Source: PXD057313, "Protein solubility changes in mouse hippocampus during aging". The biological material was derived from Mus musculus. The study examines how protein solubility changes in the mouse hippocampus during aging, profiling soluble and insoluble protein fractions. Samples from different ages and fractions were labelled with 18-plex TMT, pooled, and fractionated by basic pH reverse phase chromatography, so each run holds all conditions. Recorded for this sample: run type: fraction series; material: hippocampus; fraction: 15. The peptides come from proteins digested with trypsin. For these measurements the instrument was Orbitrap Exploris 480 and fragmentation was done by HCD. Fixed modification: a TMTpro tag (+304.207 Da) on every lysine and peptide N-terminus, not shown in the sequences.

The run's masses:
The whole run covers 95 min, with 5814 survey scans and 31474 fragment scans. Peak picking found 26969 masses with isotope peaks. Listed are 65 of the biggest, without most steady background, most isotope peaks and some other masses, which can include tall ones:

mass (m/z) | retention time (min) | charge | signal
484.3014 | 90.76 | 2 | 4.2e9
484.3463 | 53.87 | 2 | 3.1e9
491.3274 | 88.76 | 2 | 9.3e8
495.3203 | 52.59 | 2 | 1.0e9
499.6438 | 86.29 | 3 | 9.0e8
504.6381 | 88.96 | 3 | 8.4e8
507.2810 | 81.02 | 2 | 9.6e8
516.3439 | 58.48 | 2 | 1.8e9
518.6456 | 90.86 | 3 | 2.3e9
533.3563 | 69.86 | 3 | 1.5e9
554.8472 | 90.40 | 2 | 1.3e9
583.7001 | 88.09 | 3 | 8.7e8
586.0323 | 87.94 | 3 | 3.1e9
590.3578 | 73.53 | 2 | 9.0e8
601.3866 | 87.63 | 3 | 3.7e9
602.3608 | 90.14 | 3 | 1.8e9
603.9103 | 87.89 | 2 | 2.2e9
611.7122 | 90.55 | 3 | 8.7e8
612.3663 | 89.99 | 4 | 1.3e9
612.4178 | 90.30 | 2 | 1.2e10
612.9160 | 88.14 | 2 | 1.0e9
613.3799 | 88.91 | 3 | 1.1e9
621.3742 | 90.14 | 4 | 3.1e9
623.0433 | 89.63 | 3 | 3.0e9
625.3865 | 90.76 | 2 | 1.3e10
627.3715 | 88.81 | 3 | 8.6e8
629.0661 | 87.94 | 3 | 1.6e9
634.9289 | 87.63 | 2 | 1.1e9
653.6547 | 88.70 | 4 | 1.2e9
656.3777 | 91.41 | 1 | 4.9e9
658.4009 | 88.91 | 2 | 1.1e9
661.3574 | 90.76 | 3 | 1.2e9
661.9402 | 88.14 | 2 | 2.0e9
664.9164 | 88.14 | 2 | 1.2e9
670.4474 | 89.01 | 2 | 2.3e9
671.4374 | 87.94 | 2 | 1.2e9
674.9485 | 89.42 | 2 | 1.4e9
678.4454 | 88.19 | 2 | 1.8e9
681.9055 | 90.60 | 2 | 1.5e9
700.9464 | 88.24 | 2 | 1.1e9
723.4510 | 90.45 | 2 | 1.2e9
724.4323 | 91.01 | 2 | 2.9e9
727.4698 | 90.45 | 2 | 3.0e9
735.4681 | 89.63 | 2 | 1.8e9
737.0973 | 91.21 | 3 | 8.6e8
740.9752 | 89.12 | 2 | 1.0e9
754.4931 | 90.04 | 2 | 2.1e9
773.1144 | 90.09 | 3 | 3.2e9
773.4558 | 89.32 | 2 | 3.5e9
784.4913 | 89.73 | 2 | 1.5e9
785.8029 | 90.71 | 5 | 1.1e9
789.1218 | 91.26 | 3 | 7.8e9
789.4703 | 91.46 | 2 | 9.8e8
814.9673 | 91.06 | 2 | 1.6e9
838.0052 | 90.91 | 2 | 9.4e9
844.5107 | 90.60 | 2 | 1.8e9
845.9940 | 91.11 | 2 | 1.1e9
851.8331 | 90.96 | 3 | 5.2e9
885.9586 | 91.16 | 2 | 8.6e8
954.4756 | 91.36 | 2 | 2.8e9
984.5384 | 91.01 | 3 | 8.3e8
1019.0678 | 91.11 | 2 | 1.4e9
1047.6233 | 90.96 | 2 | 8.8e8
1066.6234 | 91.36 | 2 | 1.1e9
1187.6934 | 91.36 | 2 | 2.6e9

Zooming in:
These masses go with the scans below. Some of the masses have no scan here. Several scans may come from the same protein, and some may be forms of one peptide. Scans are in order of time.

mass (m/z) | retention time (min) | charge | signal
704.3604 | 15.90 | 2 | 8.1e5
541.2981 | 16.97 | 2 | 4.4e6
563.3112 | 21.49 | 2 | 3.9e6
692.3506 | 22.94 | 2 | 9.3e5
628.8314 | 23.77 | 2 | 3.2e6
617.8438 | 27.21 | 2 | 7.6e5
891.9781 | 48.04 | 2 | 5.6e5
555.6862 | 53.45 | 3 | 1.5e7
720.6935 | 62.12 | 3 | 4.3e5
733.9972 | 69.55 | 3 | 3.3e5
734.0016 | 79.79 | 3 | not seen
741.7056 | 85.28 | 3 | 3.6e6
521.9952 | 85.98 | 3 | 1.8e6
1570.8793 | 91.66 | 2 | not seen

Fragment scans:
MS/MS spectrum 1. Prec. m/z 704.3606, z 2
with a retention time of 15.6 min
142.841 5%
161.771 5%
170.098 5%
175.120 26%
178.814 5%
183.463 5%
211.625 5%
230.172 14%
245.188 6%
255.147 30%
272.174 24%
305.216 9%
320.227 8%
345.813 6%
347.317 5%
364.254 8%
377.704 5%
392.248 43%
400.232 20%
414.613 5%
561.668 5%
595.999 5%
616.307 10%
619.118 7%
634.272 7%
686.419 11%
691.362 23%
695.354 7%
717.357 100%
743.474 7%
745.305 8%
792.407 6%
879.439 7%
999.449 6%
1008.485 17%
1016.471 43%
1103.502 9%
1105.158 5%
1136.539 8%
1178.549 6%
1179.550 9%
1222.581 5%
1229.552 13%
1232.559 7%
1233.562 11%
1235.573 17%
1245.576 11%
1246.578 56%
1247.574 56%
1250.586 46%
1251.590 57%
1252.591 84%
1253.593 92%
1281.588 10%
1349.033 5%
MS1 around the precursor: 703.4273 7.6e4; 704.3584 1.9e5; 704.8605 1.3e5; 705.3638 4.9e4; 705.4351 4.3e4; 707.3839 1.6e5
Assignments:
| m/z | ion |
|---|---|
| 175.120 | y1 |
| 255.147 | y2-NH3 |
| 272.174 | y2 |
| 305.216 | cleaved tag |
| 364.254 | a1 |
| 392.248 | b1 |
| 400.232 | y3 |
| 616.307 | y5 |
| 691.362 | b4 |
| 695.354 | precursor-H2O²⁺ |
| 717.357 | y6 |
| 792.407 | b5 |
| 879.439 | b6 |
| 999.449 | y9-NH3 |
| 1008.485 | b7 |
| 1016.471 | y9 |
| 1136.539 | b8 |
Candidates, best first:
1. SPSDTSEQPR (prob. 0.99)
Source protein: Phosphatidylinositol 4-phosphate 5-kinase type-1 gamma (Pip5k1c, O70161)

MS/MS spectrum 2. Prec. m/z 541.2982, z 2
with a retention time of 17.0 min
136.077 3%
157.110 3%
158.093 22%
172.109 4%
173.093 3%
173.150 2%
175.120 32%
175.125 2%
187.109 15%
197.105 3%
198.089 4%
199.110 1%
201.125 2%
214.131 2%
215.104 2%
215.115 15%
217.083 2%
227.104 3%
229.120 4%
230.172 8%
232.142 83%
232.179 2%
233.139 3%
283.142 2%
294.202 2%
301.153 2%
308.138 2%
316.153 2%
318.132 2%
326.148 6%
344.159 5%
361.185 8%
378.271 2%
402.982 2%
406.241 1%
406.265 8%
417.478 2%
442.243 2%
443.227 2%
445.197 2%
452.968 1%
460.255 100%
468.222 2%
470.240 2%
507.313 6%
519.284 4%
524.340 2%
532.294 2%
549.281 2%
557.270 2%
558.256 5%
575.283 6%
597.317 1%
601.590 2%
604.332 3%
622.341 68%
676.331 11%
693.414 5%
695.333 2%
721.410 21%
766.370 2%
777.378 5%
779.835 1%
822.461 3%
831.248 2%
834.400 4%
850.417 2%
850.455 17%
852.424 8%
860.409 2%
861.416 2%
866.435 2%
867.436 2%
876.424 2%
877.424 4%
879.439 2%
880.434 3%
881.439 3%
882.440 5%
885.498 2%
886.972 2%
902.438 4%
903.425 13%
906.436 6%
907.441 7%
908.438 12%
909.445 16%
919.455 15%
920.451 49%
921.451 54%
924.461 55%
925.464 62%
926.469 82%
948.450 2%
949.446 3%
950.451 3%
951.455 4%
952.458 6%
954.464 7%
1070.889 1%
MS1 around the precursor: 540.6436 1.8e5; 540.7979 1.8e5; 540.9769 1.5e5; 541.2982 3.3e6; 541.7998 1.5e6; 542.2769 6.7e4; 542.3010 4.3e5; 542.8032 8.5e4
Assignments:
| m/z | ion |
|---|---|
| 157.110 | y1-H2O |
| 158.093 | y1-NH3 |
| 175.120 | y1 |
| 187.109 | internal-DV-CO |
| 201.125 | internal-VE-CO |
| 214.131 | y2-H2O |
| 215.104 | internal-DV |
| 215.115 | y2-NH3 |
| 217.083 | internal-TD |
| 229.120 | internal-VE |
| 232.142 | y2 |
| 316.153 | internal-TDV |
| 344.159 | y3-NH3 |
| 361.185 | y3 |
| 378.271 | a1 |
| 406.265 | b1 |
| 442.243 | y4-H2O |
| 443.227 | y4-NH3 |
| 445.197 | internal-TDVE |
| 460.255 | y4 |
| 507.313 | b2 |
| 532.294 | precursor-H2O²⁺ |
| 557.270 | y5-H2O |
| 558.256 | y5-NH3 |
| 575.283 | y5 |
| 604.332 | b3-H2O |
| 622.341 | b3 |
| 676.331 | y6 |
| 693.414 | a4 |
| 721.410 | b4 |
| 822.461 | a5 |
| 850.455 | b5 |
Candidates, best first:
1. TTDVEGR (prob. 0.99)
Source protein: General vesicular transport factor p115 (Uso1, Q9Z1Z0)

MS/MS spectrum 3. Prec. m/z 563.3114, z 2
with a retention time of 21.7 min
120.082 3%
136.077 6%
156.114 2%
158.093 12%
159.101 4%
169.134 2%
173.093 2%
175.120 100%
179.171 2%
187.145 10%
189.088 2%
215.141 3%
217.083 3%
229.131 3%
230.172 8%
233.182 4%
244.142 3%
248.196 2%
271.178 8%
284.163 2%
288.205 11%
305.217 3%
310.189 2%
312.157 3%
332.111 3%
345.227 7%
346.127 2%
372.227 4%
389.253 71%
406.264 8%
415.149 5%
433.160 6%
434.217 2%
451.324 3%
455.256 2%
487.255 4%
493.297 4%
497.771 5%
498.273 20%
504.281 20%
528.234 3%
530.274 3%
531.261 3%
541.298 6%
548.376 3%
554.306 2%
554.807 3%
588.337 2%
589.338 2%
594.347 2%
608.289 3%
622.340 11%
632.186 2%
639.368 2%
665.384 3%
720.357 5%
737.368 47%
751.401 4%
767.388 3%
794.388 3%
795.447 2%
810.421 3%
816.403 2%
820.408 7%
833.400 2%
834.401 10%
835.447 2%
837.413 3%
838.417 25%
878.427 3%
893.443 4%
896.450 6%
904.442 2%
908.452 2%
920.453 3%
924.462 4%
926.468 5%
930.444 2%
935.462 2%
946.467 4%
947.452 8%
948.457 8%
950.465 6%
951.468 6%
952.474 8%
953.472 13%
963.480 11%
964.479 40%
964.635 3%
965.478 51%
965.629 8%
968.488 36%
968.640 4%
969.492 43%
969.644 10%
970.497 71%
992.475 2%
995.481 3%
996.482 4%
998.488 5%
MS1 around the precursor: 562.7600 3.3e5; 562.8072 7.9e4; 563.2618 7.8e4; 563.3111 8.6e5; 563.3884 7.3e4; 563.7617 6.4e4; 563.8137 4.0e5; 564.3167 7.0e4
Assignments:
| m/z | ion |
|---|---|
| 158.093 | y1-NH3 |
| 175.120 | y1 |
| 271.178 | y2-NH3 |
| 288.205 | y2 |
| 305.217 | cleaved tag |
| 332.111 | internal-SED |
| 346.127 | internal-EDT |
| 372.227 | y3-NH3 |
| 389.253 | y3 |
| 406.264 | b1 |
| 433.160 | internal-SEDT |
| 487.255 | y4-NH3 |
| 493.297 | b2 |
| 504.281 | y4 |
| 554.306 | precursor-H2O²⁺ |
| 554.807 | precursor-H2O²⁺+i |
| 594.347 | a3 |
| 622.340 | b3 |
| 720.357 | y6 |
| 737.368 | b4 |
| 810.421 | a5 |
| 820.408 | b5-H2O |
| 838.417 | b5 |
Candidates, best first:
1. TSEDTIR (prob. 0.99)
Source protein: Ribosome-recycling factor, mitochondrial (Mrrf, Q9D6S7)

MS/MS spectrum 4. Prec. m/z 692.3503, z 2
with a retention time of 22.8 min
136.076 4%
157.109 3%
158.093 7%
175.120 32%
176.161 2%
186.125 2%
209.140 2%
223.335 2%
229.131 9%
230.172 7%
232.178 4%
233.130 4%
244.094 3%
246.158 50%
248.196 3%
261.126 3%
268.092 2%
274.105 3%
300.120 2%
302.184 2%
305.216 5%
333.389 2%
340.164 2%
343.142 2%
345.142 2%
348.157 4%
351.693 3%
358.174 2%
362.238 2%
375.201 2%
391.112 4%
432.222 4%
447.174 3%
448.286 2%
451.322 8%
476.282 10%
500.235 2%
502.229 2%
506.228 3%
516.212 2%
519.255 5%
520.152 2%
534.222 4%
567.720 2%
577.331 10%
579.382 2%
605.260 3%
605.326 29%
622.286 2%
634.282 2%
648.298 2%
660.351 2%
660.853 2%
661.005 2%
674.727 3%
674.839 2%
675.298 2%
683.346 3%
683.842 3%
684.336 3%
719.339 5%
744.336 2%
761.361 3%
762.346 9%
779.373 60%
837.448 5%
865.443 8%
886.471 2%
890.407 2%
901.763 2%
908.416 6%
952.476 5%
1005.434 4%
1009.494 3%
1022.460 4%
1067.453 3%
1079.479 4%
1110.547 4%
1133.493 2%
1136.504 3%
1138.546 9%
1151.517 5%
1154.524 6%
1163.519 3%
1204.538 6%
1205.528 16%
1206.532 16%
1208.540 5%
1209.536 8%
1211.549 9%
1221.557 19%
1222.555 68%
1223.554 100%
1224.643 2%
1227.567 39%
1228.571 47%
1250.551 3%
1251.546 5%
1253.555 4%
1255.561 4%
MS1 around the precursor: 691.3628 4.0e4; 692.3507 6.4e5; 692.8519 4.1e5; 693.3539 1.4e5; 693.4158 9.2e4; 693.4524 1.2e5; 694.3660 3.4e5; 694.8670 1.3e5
Assignments:
| m/z | ion |
|---|---|
| 136.076 | immonium Y |
| 157.109 | y1-H2O |
| 158.093 | y1-NH3 |
| 175.120 | y1 |
| 229.131 | y2-NH3 |
| 246.158 | y2 |
| 274.105 | internal-SGE |
| 305.216 | cleaved tag |
| 345.142 | internal-SGEA |
| 348.157 | internal-PYS |
| 358.174 | y3-NH3 |
| 362.238 | b1 |
| 375.201 | y3 |
| 432.222 | y4 |
| 448.286 | a2 |
| 476.282 | b2 |
| 502.229 | y5-NH3 |
| 519.255 | y5 |
| 534.222 | internal-PYSGE |
| 577.331 | a3 |
| 605.260 | internal-PYSGEA |
| 605.326 | b3 |
| 683.346 | precursor-H2O²⁺ |
| 683.842 | precursor-NH3²⁺ |
| 761.361 | y7-H2O |
| 762.346 | y7-NH3 |
| 779.373 | y7 |
| 837.448 | a5 |
| 865.443 | b5 |
| 890.407 | y8-H2O |
| 908.416 | y8 |
| 952.476 | b6 |
| 1005.434 | y9-NH3 |
| 1009.494 | b7 |
| 1022.460 | y9 |
| 1110.547 | a8 |
| 1138.546 | b8 |
Candidates, best first:
1. GNEPYSGEAR (prob. 0.99)
Source protein: Rho GTPase-activating protein 23 (Arhgap23, Q69ZH9)

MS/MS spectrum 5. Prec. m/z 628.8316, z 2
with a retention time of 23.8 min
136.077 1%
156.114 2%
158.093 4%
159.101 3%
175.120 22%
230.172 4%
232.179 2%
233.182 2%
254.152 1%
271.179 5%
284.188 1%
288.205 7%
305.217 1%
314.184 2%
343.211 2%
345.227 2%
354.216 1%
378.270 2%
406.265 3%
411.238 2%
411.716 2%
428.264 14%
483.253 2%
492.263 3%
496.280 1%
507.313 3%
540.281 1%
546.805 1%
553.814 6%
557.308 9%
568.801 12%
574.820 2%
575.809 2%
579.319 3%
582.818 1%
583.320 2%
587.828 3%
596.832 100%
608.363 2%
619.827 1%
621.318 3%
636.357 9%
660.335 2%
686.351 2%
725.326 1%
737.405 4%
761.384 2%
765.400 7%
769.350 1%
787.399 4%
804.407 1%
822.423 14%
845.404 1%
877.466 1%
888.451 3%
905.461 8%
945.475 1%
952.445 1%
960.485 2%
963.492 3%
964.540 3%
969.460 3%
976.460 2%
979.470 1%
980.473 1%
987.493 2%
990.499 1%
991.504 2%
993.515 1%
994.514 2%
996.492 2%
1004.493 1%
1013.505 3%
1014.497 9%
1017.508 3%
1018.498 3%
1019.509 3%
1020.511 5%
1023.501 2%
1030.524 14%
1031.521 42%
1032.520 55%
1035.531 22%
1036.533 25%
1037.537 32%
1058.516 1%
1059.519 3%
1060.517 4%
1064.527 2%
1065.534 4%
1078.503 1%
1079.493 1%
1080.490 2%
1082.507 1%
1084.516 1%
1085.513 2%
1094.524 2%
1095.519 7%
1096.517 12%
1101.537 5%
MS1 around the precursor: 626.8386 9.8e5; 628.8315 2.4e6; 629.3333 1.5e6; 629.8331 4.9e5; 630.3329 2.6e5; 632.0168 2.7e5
Assignments:
| m/z | ion |
|---|---|
| 158.093 | y1-NH3 |
| 175.120 | y1 |
| 271.179 | y2-NH3 |
| 288.205 | y2 |
| 305.217 | cleaved tag |
| 378.270 | a1 |
| 406.265 | b1 |
| 428.264 | y4-CH4SO |
| 492.263 | y4 |
| 507.313 | b2 |
| 557.308 | y5-CH4SO |
| 596.832 | precursor-CH4SO²⁺ |
| 608.363 | a3 |
| 619.827 | precursor-H2O²⁺ |
| 636.357 | b3 |
| 686.351 | y6-CH4SO |
| 737.405 | a4 |
| 765.400 | b4 |
| 787.399 | y7-CH4SO |
| 804.407 | b5-H2O |
| 822.423 | b5 |
| 905.461 | b6-CH4SO |
| 969.460 | b6 |
| 1064.527 | b7-H2O |
Candidates, best first:
1. TTEEGM[Oxidation]IR (prob. 0.90)
Source protein: Glutamate receptor 1 (Gria1, P23818)

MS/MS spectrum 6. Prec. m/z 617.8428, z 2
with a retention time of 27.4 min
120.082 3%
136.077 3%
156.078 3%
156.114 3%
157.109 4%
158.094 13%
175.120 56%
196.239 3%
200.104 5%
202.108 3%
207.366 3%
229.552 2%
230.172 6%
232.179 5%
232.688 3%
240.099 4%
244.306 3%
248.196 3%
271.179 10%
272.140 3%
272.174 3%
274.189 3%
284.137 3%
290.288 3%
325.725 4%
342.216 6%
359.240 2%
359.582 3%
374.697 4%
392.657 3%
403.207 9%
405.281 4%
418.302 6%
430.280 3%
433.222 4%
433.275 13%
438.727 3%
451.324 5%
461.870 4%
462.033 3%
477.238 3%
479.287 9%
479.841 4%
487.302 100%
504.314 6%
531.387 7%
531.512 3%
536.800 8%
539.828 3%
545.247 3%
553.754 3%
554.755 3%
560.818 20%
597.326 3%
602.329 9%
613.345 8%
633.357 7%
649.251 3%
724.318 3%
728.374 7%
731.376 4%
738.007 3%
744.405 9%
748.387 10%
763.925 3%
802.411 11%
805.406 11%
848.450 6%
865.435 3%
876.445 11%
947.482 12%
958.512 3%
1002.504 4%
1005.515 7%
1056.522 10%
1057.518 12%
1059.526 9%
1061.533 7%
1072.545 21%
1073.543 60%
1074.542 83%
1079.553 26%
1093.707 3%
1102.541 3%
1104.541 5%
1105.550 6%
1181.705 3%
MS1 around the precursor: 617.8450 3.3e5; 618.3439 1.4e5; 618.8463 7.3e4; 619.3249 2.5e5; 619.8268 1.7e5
Assignments:
| m/z | ion |
|---|---|
| 157.109 | y1-H2O |
| 158.094 | y1-NH3 |
| 175.120 | y1 |
| 200.104 | internal-GAA |
| 271.179 | y2-NH3 |
| 342.216 | y3-NH3 |
| 359.240 | y3 |
| 405.281 | a1 |
| 430.280 | y4 |
| 433.275 | b1 |
| 487.302 | y5 |
| 504.314 | b2 |
| 602.329 | y6 |
| 633.357 | b3 |
| 731.376 | y7 |
| 748.387 | b4 |
| 802.411 | y8 |
| 805.406 | b5 |
| 848.450 | a6 |
| 876.445 | b6 |
| 947.482 | b7 |
Candidates, best first:
1. QAEDGAALR (prob. 0.99)
Source protein: Centriolar coiled-coil protein of 110 kDa (Ccp110, Q7TSH4)

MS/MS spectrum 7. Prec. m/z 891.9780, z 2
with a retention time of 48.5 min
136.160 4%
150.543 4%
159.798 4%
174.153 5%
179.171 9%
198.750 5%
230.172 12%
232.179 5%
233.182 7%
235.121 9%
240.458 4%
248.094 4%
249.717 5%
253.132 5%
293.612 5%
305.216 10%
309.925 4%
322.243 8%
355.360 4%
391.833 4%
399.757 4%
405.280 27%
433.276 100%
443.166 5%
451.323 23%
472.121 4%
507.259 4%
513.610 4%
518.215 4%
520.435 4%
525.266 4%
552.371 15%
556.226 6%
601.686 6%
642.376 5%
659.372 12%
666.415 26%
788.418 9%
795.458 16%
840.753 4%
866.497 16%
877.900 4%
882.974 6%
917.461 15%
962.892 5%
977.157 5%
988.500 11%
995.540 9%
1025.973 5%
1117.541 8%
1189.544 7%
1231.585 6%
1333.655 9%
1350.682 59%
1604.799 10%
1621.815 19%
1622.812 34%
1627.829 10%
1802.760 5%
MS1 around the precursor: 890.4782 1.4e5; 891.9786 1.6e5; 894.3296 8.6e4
Assignments:
| m/z | ion |
|---|---|
| 305.216 | cleaved tag |
| 405.280 | a1 |
| 433.276 | b1 |
| 451.323 | y1 |
| 552.371 | y2 |
| 556.226 | internal-PEEEA |
| 659.372 | b3 |
| 666.415 | y3 |
| 788.418 | b4 |
| 795.458 | y4 |
| 866.497 | y5 |
| 882.974 | precursor-H2O²⁺ |
| 917.461 | b5 |
| 988.500 | b6 |
| 995.540 | y6 |
| 1117.541 | b7 |
| 1231.585 | b8 |
| 1333.655 | y9-NH3 |
| 1350.682 | y9 |
Candidates, best first:
1. QPEEEAENTK (prob. 0.99)
Source protein: Pericentriolar material 1 protein (Pcm1, Q9R0L6)

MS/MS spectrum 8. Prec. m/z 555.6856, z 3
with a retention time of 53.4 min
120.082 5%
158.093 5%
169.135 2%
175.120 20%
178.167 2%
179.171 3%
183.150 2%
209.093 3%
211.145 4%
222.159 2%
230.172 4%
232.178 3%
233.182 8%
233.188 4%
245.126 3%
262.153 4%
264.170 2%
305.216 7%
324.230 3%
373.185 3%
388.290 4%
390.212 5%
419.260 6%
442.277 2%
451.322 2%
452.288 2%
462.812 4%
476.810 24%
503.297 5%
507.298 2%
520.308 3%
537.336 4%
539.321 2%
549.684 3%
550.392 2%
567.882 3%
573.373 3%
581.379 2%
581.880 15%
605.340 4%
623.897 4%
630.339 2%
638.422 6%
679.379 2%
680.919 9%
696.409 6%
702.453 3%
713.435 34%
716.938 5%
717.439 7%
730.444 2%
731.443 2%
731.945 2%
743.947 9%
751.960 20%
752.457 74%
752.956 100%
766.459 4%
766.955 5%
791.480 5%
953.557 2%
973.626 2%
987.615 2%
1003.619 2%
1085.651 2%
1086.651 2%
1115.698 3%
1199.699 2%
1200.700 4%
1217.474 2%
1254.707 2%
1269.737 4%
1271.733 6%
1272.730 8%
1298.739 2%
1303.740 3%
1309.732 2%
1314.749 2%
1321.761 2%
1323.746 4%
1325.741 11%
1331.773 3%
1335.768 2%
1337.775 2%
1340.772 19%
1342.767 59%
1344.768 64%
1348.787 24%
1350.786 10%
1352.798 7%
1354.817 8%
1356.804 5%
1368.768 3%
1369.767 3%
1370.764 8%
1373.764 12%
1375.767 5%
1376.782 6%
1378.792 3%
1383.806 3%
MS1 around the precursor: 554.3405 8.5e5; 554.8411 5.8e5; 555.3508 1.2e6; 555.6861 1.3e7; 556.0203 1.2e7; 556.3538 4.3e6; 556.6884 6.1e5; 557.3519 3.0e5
Assignments:
| m/z | ion |
|---|---|
| 158.093 | y1-NH3 |
| 175.120 | y1 |
| 245.126 | y2-NH3 |
| 262.153 | y2 |
| 305.216 | cleaved tag |
| 373.185 | y3-NH3 |
| 390.212 | y3 |
| 419.260 | b1 |
| 476.810 | b3²⁺ |
| 503.297 | y4 |
| 520.308 | b2 |
| 549.684 | precursor-H2O³⁺ |
| 573.373 | y7²⁺ |
| 581.880 | b5²⁺ |
| 623.897 | y8²⁺ |
| 638.422 | b6²⁺ |
| 696.409 | y6-NH3 |
| 702.453 | b7²⁺ |
| 713.435 | y6 |
Candidates, best first:
1. NTKPLLQSR (prob. 0.99)
Source protein: AP-3 complex subunit beta-2 (Ap3b2, Q9JME5) (or a close relative)

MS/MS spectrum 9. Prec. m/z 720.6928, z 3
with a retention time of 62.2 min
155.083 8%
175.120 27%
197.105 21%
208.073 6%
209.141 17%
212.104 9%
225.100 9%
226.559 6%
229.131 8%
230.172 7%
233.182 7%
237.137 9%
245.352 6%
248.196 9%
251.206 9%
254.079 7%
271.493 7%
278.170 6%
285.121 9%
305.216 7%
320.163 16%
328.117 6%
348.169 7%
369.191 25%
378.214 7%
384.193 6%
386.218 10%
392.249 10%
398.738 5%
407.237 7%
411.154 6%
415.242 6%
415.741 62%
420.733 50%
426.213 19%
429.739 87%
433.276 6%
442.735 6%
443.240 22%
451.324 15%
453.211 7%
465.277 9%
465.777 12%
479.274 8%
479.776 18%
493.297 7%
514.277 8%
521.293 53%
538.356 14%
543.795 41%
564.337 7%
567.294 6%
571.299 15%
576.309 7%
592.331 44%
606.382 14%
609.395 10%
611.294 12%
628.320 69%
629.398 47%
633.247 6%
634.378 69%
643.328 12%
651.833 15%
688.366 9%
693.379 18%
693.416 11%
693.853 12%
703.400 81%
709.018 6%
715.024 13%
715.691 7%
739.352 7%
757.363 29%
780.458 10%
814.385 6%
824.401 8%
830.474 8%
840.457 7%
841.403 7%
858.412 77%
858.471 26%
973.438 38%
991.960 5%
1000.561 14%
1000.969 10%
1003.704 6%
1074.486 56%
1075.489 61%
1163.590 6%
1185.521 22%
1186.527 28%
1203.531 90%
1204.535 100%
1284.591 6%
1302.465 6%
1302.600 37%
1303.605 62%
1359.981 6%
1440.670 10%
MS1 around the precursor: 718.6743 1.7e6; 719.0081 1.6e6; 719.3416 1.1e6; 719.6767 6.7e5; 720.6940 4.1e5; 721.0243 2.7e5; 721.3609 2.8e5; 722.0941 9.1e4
Assignments:
| m/z | ion |
|---|---|
| 155.083 | internal-GP |
| 175.120 | y1 |
| 197.105 | internal-SH-CO |
| 209.141 | internal-HV-CO |
| 212.104 | internal-GPG |
| 225.100 | internal-SH |
| 237.137 | internal-HV |
| 305.216 | cleaved tag |
| 369.191 | y4-NH3 |
| 386.218 | y4 |
| 392.249 | b1 |
| 420.733 | b5-H2O²⁺ |
| 426.213 | y5-NH3 |
| 429.739 | b5²⁺ |
| 443.240 | y5 |
| 453.211 | internal-SHVE |
| 479.274 | b6²⁺ |
| 493.297 | a2 |
| 514.277 | y6 |
| 521.293 | b2 |
| 543.795 | b7²⁺ |
| 571.299 | y7 |
| 606.382 | a3 |
| 611.294 | y8-NH3 |
| 628.320 | y8 |
| 634.378 | b3 |
| 651.833 | b9²⁺ |
| 703.400 | b4-H2O |
| 715.024 | precursor-NH3³⁺ |
| 739.352 | y9-H2O |
| 757.363 | y9 |
| 830.474 | a5 |
| 840.457 | b5-H2O |
| 858.412 | y10 |
| 858.471 | b5 |
| 973.438 | y11 |
| 1074.486 | y12 |
| 1075.489 | y12+i |
| 1185.521 | y13-H2O |
| 1186.527 | y13-H2O+i |
| 1203.531 | y13 |
| 1204.535 | y13+i |
| 1284.591 | y14-H2O |
| 1302.600 | y14 |
Candidates, best first:
1. SELSHVETDTEGGAGPGGR (prob. 0.99)
Source protein: Rho GTPase-activating protein 23 (Arhgap23, Q69ZH9)

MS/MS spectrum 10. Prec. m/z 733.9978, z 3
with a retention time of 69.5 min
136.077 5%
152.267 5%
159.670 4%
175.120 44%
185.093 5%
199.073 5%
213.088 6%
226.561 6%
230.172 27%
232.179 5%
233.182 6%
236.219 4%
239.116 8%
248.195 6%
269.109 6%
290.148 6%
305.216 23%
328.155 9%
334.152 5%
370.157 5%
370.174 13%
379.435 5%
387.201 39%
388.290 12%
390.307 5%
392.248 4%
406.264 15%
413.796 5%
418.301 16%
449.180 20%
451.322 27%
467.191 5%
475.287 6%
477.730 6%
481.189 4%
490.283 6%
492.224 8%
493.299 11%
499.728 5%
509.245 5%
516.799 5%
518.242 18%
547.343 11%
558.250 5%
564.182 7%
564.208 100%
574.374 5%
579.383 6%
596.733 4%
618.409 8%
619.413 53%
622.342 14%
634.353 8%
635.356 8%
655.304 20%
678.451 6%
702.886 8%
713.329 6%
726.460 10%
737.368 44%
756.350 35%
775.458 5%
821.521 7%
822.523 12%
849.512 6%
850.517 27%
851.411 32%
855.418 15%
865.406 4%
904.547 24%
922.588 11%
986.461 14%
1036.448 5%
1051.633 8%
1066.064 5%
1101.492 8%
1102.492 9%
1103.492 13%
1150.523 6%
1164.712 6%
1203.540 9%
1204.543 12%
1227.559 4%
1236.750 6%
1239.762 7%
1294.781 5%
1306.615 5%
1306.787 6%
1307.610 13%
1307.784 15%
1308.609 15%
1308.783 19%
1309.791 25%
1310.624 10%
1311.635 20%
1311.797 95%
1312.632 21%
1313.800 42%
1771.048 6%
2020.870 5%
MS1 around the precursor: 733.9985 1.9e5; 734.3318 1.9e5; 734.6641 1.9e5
Assignments:
| m/z | ion |
|---|---|
| 175.120 | y1 |
| 290.148 | y2 |
| 305.216 | cleaved tag |
| 328.155 | y5²⁺ |
| 370.157 | internal-THM |
| 370.174 | y3-NH3 |
| 387.201 | y3 |
| 406.264 | b1 |
| 475.287 | b2-H2O |
| 481.189 | internal-HMPD |
| 493.299 | b2 |
| 518.242 | y4 |
| 622.342 | b3 |
| 655.304 | y5 |
| 737.368 | b4 |
| 756.350 | y6 |
| 851.411 | b5 |
| 855.418 | y7 |
| 986.461 | y8 |
| 1101.492 | y9 |
| 1102.492 | y9+i |
| 1103.492 | y9+2i |
| 1150.523 | b8-CH4SO |
Candidates, best first:
1. TSEDNM[Oxidation]TDMVTHMPDR (prob. 0.99)
Source protein: Rho GTPase-activating protein 23 (Arhgap23, Q69ZH9)

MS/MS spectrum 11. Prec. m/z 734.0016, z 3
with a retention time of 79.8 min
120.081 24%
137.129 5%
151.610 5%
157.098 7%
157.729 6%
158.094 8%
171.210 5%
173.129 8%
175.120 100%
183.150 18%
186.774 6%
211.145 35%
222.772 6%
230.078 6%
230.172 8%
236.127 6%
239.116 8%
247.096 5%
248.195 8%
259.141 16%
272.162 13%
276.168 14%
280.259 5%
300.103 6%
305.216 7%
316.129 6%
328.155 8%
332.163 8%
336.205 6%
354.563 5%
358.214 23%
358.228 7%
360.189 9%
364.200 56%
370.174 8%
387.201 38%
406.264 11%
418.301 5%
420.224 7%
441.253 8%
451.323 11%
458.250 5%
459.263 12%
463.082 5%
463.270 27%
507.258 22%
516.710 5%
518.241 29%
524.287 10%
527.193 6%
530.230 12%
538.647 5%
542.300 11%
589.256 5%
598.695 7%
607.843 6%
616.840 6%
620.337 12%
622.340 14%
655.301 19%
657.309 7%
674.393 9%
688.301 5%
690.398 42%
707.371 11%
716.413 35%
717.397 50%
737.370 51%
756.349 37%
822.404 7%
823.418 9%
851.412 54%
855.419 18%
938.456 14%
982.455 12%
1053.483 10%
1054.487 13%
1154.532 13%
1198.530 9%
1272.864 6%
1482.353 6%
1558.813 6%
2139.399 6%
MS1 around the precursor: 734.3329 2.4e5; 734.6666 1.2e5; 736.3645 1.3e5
The same precursor as scan 10, but 10 min later. A modification may sit on another residue here, which would move the fragments between the two sites. Recurring here: scan 10's b5, y1, y3, y4, y5, y5²⁺, y6 and y7.
Assignments:
| m/z | ion |
|---|---|
| 158.094 | y1-NH3 |
| 175.120 | y1 |
| 305.216 | cleaved tag |
| 328.155 | y5²⁺ |
| 370.174 | y3-NH3 |
| 387.201 | y3 |
| 406.264 | b1 |
| 518.241 | y4 |
| 622.340 | b3 |
| 655.301 | y5 |
| 737.370 | b4 |
| 756.349 | y6 |
| 823.418 | a5 |
| 851.412 | b5 |
| 855.419 | y7 |
| 938.456 | y8-CH4SO |
| 982.455 | b6 |
| 1053.483 | y9-CH4SO |
| 1054.487 | y9-CH4SO+i |
| 1154.532 | y10-CH4SO |
| 1198.530 | b8 |
Candidates, best first:
1. TSEDNMTDM[Oxidation]VTHMPDR (prob. 0.98)
Source protein: Rho GTPase-activating protein 23 (Arhgap23, Q69ZH9)

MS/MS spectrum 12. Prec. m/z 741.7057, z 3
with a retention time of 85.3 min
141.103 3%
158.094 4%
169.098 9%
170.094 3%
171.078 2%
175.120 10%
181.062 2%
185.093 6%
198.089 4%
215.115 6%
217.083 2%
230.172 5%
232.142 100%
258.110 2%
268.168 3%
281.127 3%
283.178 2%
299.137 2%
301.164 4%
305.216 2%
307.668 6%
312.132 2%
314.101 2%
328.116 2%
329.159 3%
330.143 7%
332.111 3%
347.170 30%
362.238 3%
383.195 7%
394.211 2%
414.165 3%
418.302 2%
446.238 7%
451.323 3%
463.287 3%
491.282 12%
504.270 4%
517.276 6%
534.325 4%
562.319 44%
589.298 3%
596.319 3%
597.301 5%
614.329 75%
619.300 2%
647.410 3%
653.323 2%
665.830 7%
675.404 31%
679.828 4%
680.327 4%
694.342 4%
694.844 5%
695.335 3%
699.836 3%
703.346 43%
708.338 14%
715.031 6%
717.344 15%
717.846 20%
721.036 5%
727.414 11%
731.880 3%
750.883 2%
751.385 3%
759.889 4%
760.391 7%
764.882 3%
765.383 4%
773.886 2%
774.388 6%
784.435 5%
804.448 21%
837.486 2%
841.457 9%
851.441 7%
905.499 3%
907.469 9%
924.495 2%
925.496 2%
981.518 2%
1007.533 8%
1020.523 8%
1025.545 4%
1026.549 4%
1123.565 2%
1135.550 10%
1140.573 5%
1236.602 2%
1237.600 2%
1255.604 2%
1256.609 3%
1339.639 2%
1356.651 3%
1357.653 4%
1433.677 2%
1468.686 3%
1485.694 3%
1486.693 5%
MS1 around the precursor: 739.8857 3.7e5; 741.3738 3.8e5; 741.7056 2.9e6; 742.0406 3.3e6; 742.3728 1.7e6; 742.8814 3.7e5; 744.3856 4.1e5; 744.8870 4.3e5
Assignments:
| m/z | ion |
|---|---|
| 158.094 | y1-NH3 |
| 175.120 | y1 |
| 215.115 | y2-NH3 |
| 232.142 | y2 |
| 268.168 | internal-GIP |
| 305.216 | cleaved tag |
| 314.101 | internal-TDD-H2O |
| 329.159 | y3-NH3 |
| 332.111 | internal-TDD |
| 362.238 | b1 |
| 463.287 | a2 |
| 491.282 | b2 |
| 534.325 | a3 |
| 562.319 | b3 |
| 596.319 | y6-NH3 |
| 647.410 | a4 |
| 675.404 | b4 |
| 804.448 | b5 |
| 905.499 | b6 |
| 1020.523 | b7 |
| 1135.550 | b8 |
| 1236.602 | b9 |
| 1237.600 | b9+i |
| 1433.677 | b12-CH4SO |
Candidates, best first:
1. GEAIETDDTM[Oxidation]GGIPAVNGR (prob. 0.95)
Source protein: Phosphatidylinositol 4-phosphate 5-kinase type-1 gamma (Pip5k1c, O70161)

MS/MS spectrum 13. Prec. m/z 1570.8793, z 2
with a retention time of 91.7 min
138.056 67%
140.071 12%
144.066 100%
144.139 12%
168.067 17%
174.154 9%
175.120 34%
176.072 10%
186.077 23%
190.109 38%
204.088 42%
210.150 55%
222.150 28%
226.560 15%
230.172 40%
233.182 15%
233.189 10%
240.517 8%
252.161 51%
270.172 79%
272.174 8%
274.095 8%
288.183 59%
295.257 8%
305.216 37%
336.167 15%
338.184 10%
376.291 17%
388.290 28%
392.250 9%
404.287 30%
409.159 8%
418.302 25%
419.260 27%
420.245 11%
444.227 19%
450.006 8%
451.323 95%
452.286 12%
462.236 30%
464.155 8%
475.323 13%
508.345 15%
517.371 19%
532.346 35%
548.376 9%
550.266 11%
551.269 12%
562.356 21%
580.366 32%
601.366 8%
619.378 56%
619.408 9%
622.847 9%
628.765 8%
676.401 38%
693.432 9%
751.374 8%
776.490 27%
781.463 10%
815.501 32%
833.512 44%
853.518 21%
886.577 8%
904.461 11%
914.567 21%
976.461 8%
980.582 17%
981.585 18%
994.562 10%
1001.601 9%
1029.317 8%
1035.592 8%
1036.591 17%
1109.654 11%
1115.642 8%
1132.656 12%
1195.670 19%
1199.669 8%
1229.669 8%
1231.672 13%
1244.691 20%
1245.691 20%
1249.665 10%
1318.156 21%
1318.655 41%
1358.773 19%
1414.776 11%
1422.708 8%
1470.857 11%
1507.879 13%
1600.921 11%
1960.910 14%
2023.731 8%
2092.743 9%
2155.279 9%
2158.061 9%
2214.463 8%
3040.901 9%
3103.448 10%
Assignments:
| m/z | ion |
|---|---|
| 305.216 | cleaved tag |
| 419.260 | b1 |
| 451.323 | y1 |
| 532.346 | b2 |
| 562.356 | y2-H2O |
| 580.366 | y2 |
| 601.366 | b3-H2O |
| 619.378 | b3 |
| 776.490 | y4 |
| 815.501 | b5 |
| 833.512 | y5 |
| 886.577 | a6 |
| 914.567 | b6 |
| 980.582 | y6 |
| 981.585 | y6+i |
| 1001.601 | b7 |
| 1115.642 | b8 |
| 1195.670 | y8 |
| 1244.691 | b9 |
| 1245.691 | b9+i |
| 1470.857 | b11 |
Candidates, best first:
1. NLSPVVSNELLEQAFSQFGPVEK (prob. 0.90)
Source protein: Paraspeckle component 1 (Pspc1, Q8R326)

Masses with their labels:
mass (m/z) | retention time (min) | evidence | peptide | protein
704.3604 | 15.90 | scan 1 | SPSDTSEQPR | Pip5k1c
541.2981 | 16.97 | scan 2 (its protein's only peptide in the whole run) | TTDVEGR | Uso1 (rests on one peptide)
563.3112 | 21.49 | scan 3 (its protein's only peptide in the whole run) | TSEDTIR | Mrrf (rests on one peptide)
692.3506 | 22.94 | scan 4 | GNEPYSGEAR | Arhgap23
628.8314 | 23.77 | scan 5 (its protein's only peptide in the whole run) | TTEEGM[Oxidation]IR | Gria1 (rests on one peptide)
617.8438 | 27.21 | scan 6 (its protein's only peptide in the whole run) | QAEDGAALR | Ccp110 (rests on one peptide)
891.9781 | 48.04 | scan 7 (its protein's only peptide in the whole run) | QPEEEAENTK | Pcm1 (rests on one peptide)
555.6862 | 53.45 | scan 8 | NTKPLLQSR | Ap3b2 (or a close relative)
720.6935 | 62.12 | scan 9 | SELSHVETDTEGGAGPGGR | Arhgap23
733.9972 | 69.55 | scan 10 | TSEDNM[Oxidation]TDMVTHMPDR | Arhgap23
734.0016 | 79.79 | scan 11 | TSEDNMTDM[Oxidation]VTHMPDR | Arhgap23
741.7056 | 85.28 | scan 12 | GEAIETDDTM[Oxidation]GGIPAVNGR | Pip5k1c
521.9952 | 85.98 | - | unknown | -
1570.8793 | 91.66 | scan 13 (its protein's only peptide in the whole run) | NLSPVVSNELLEQAFSQFGPVEK | Pspc1 (rests on one peptide)

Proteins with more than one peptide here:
- Scans 1 and 12: 2 peptides of Phosphatidylinositol 4-phosphate 5-kinase type-1 gamma (Pip5k1c, O70161). These scans cover residues 368-386 and 538-547 of its 661 residues.
- Scans 4, 9, 10 and 11: 3 peptides of Rho GTPase-activating protein 23 (Arhgap23, Q69ZH9). These scans cover residues 171-180, 1063-1078 and 1271-1289 of its 1483 residues.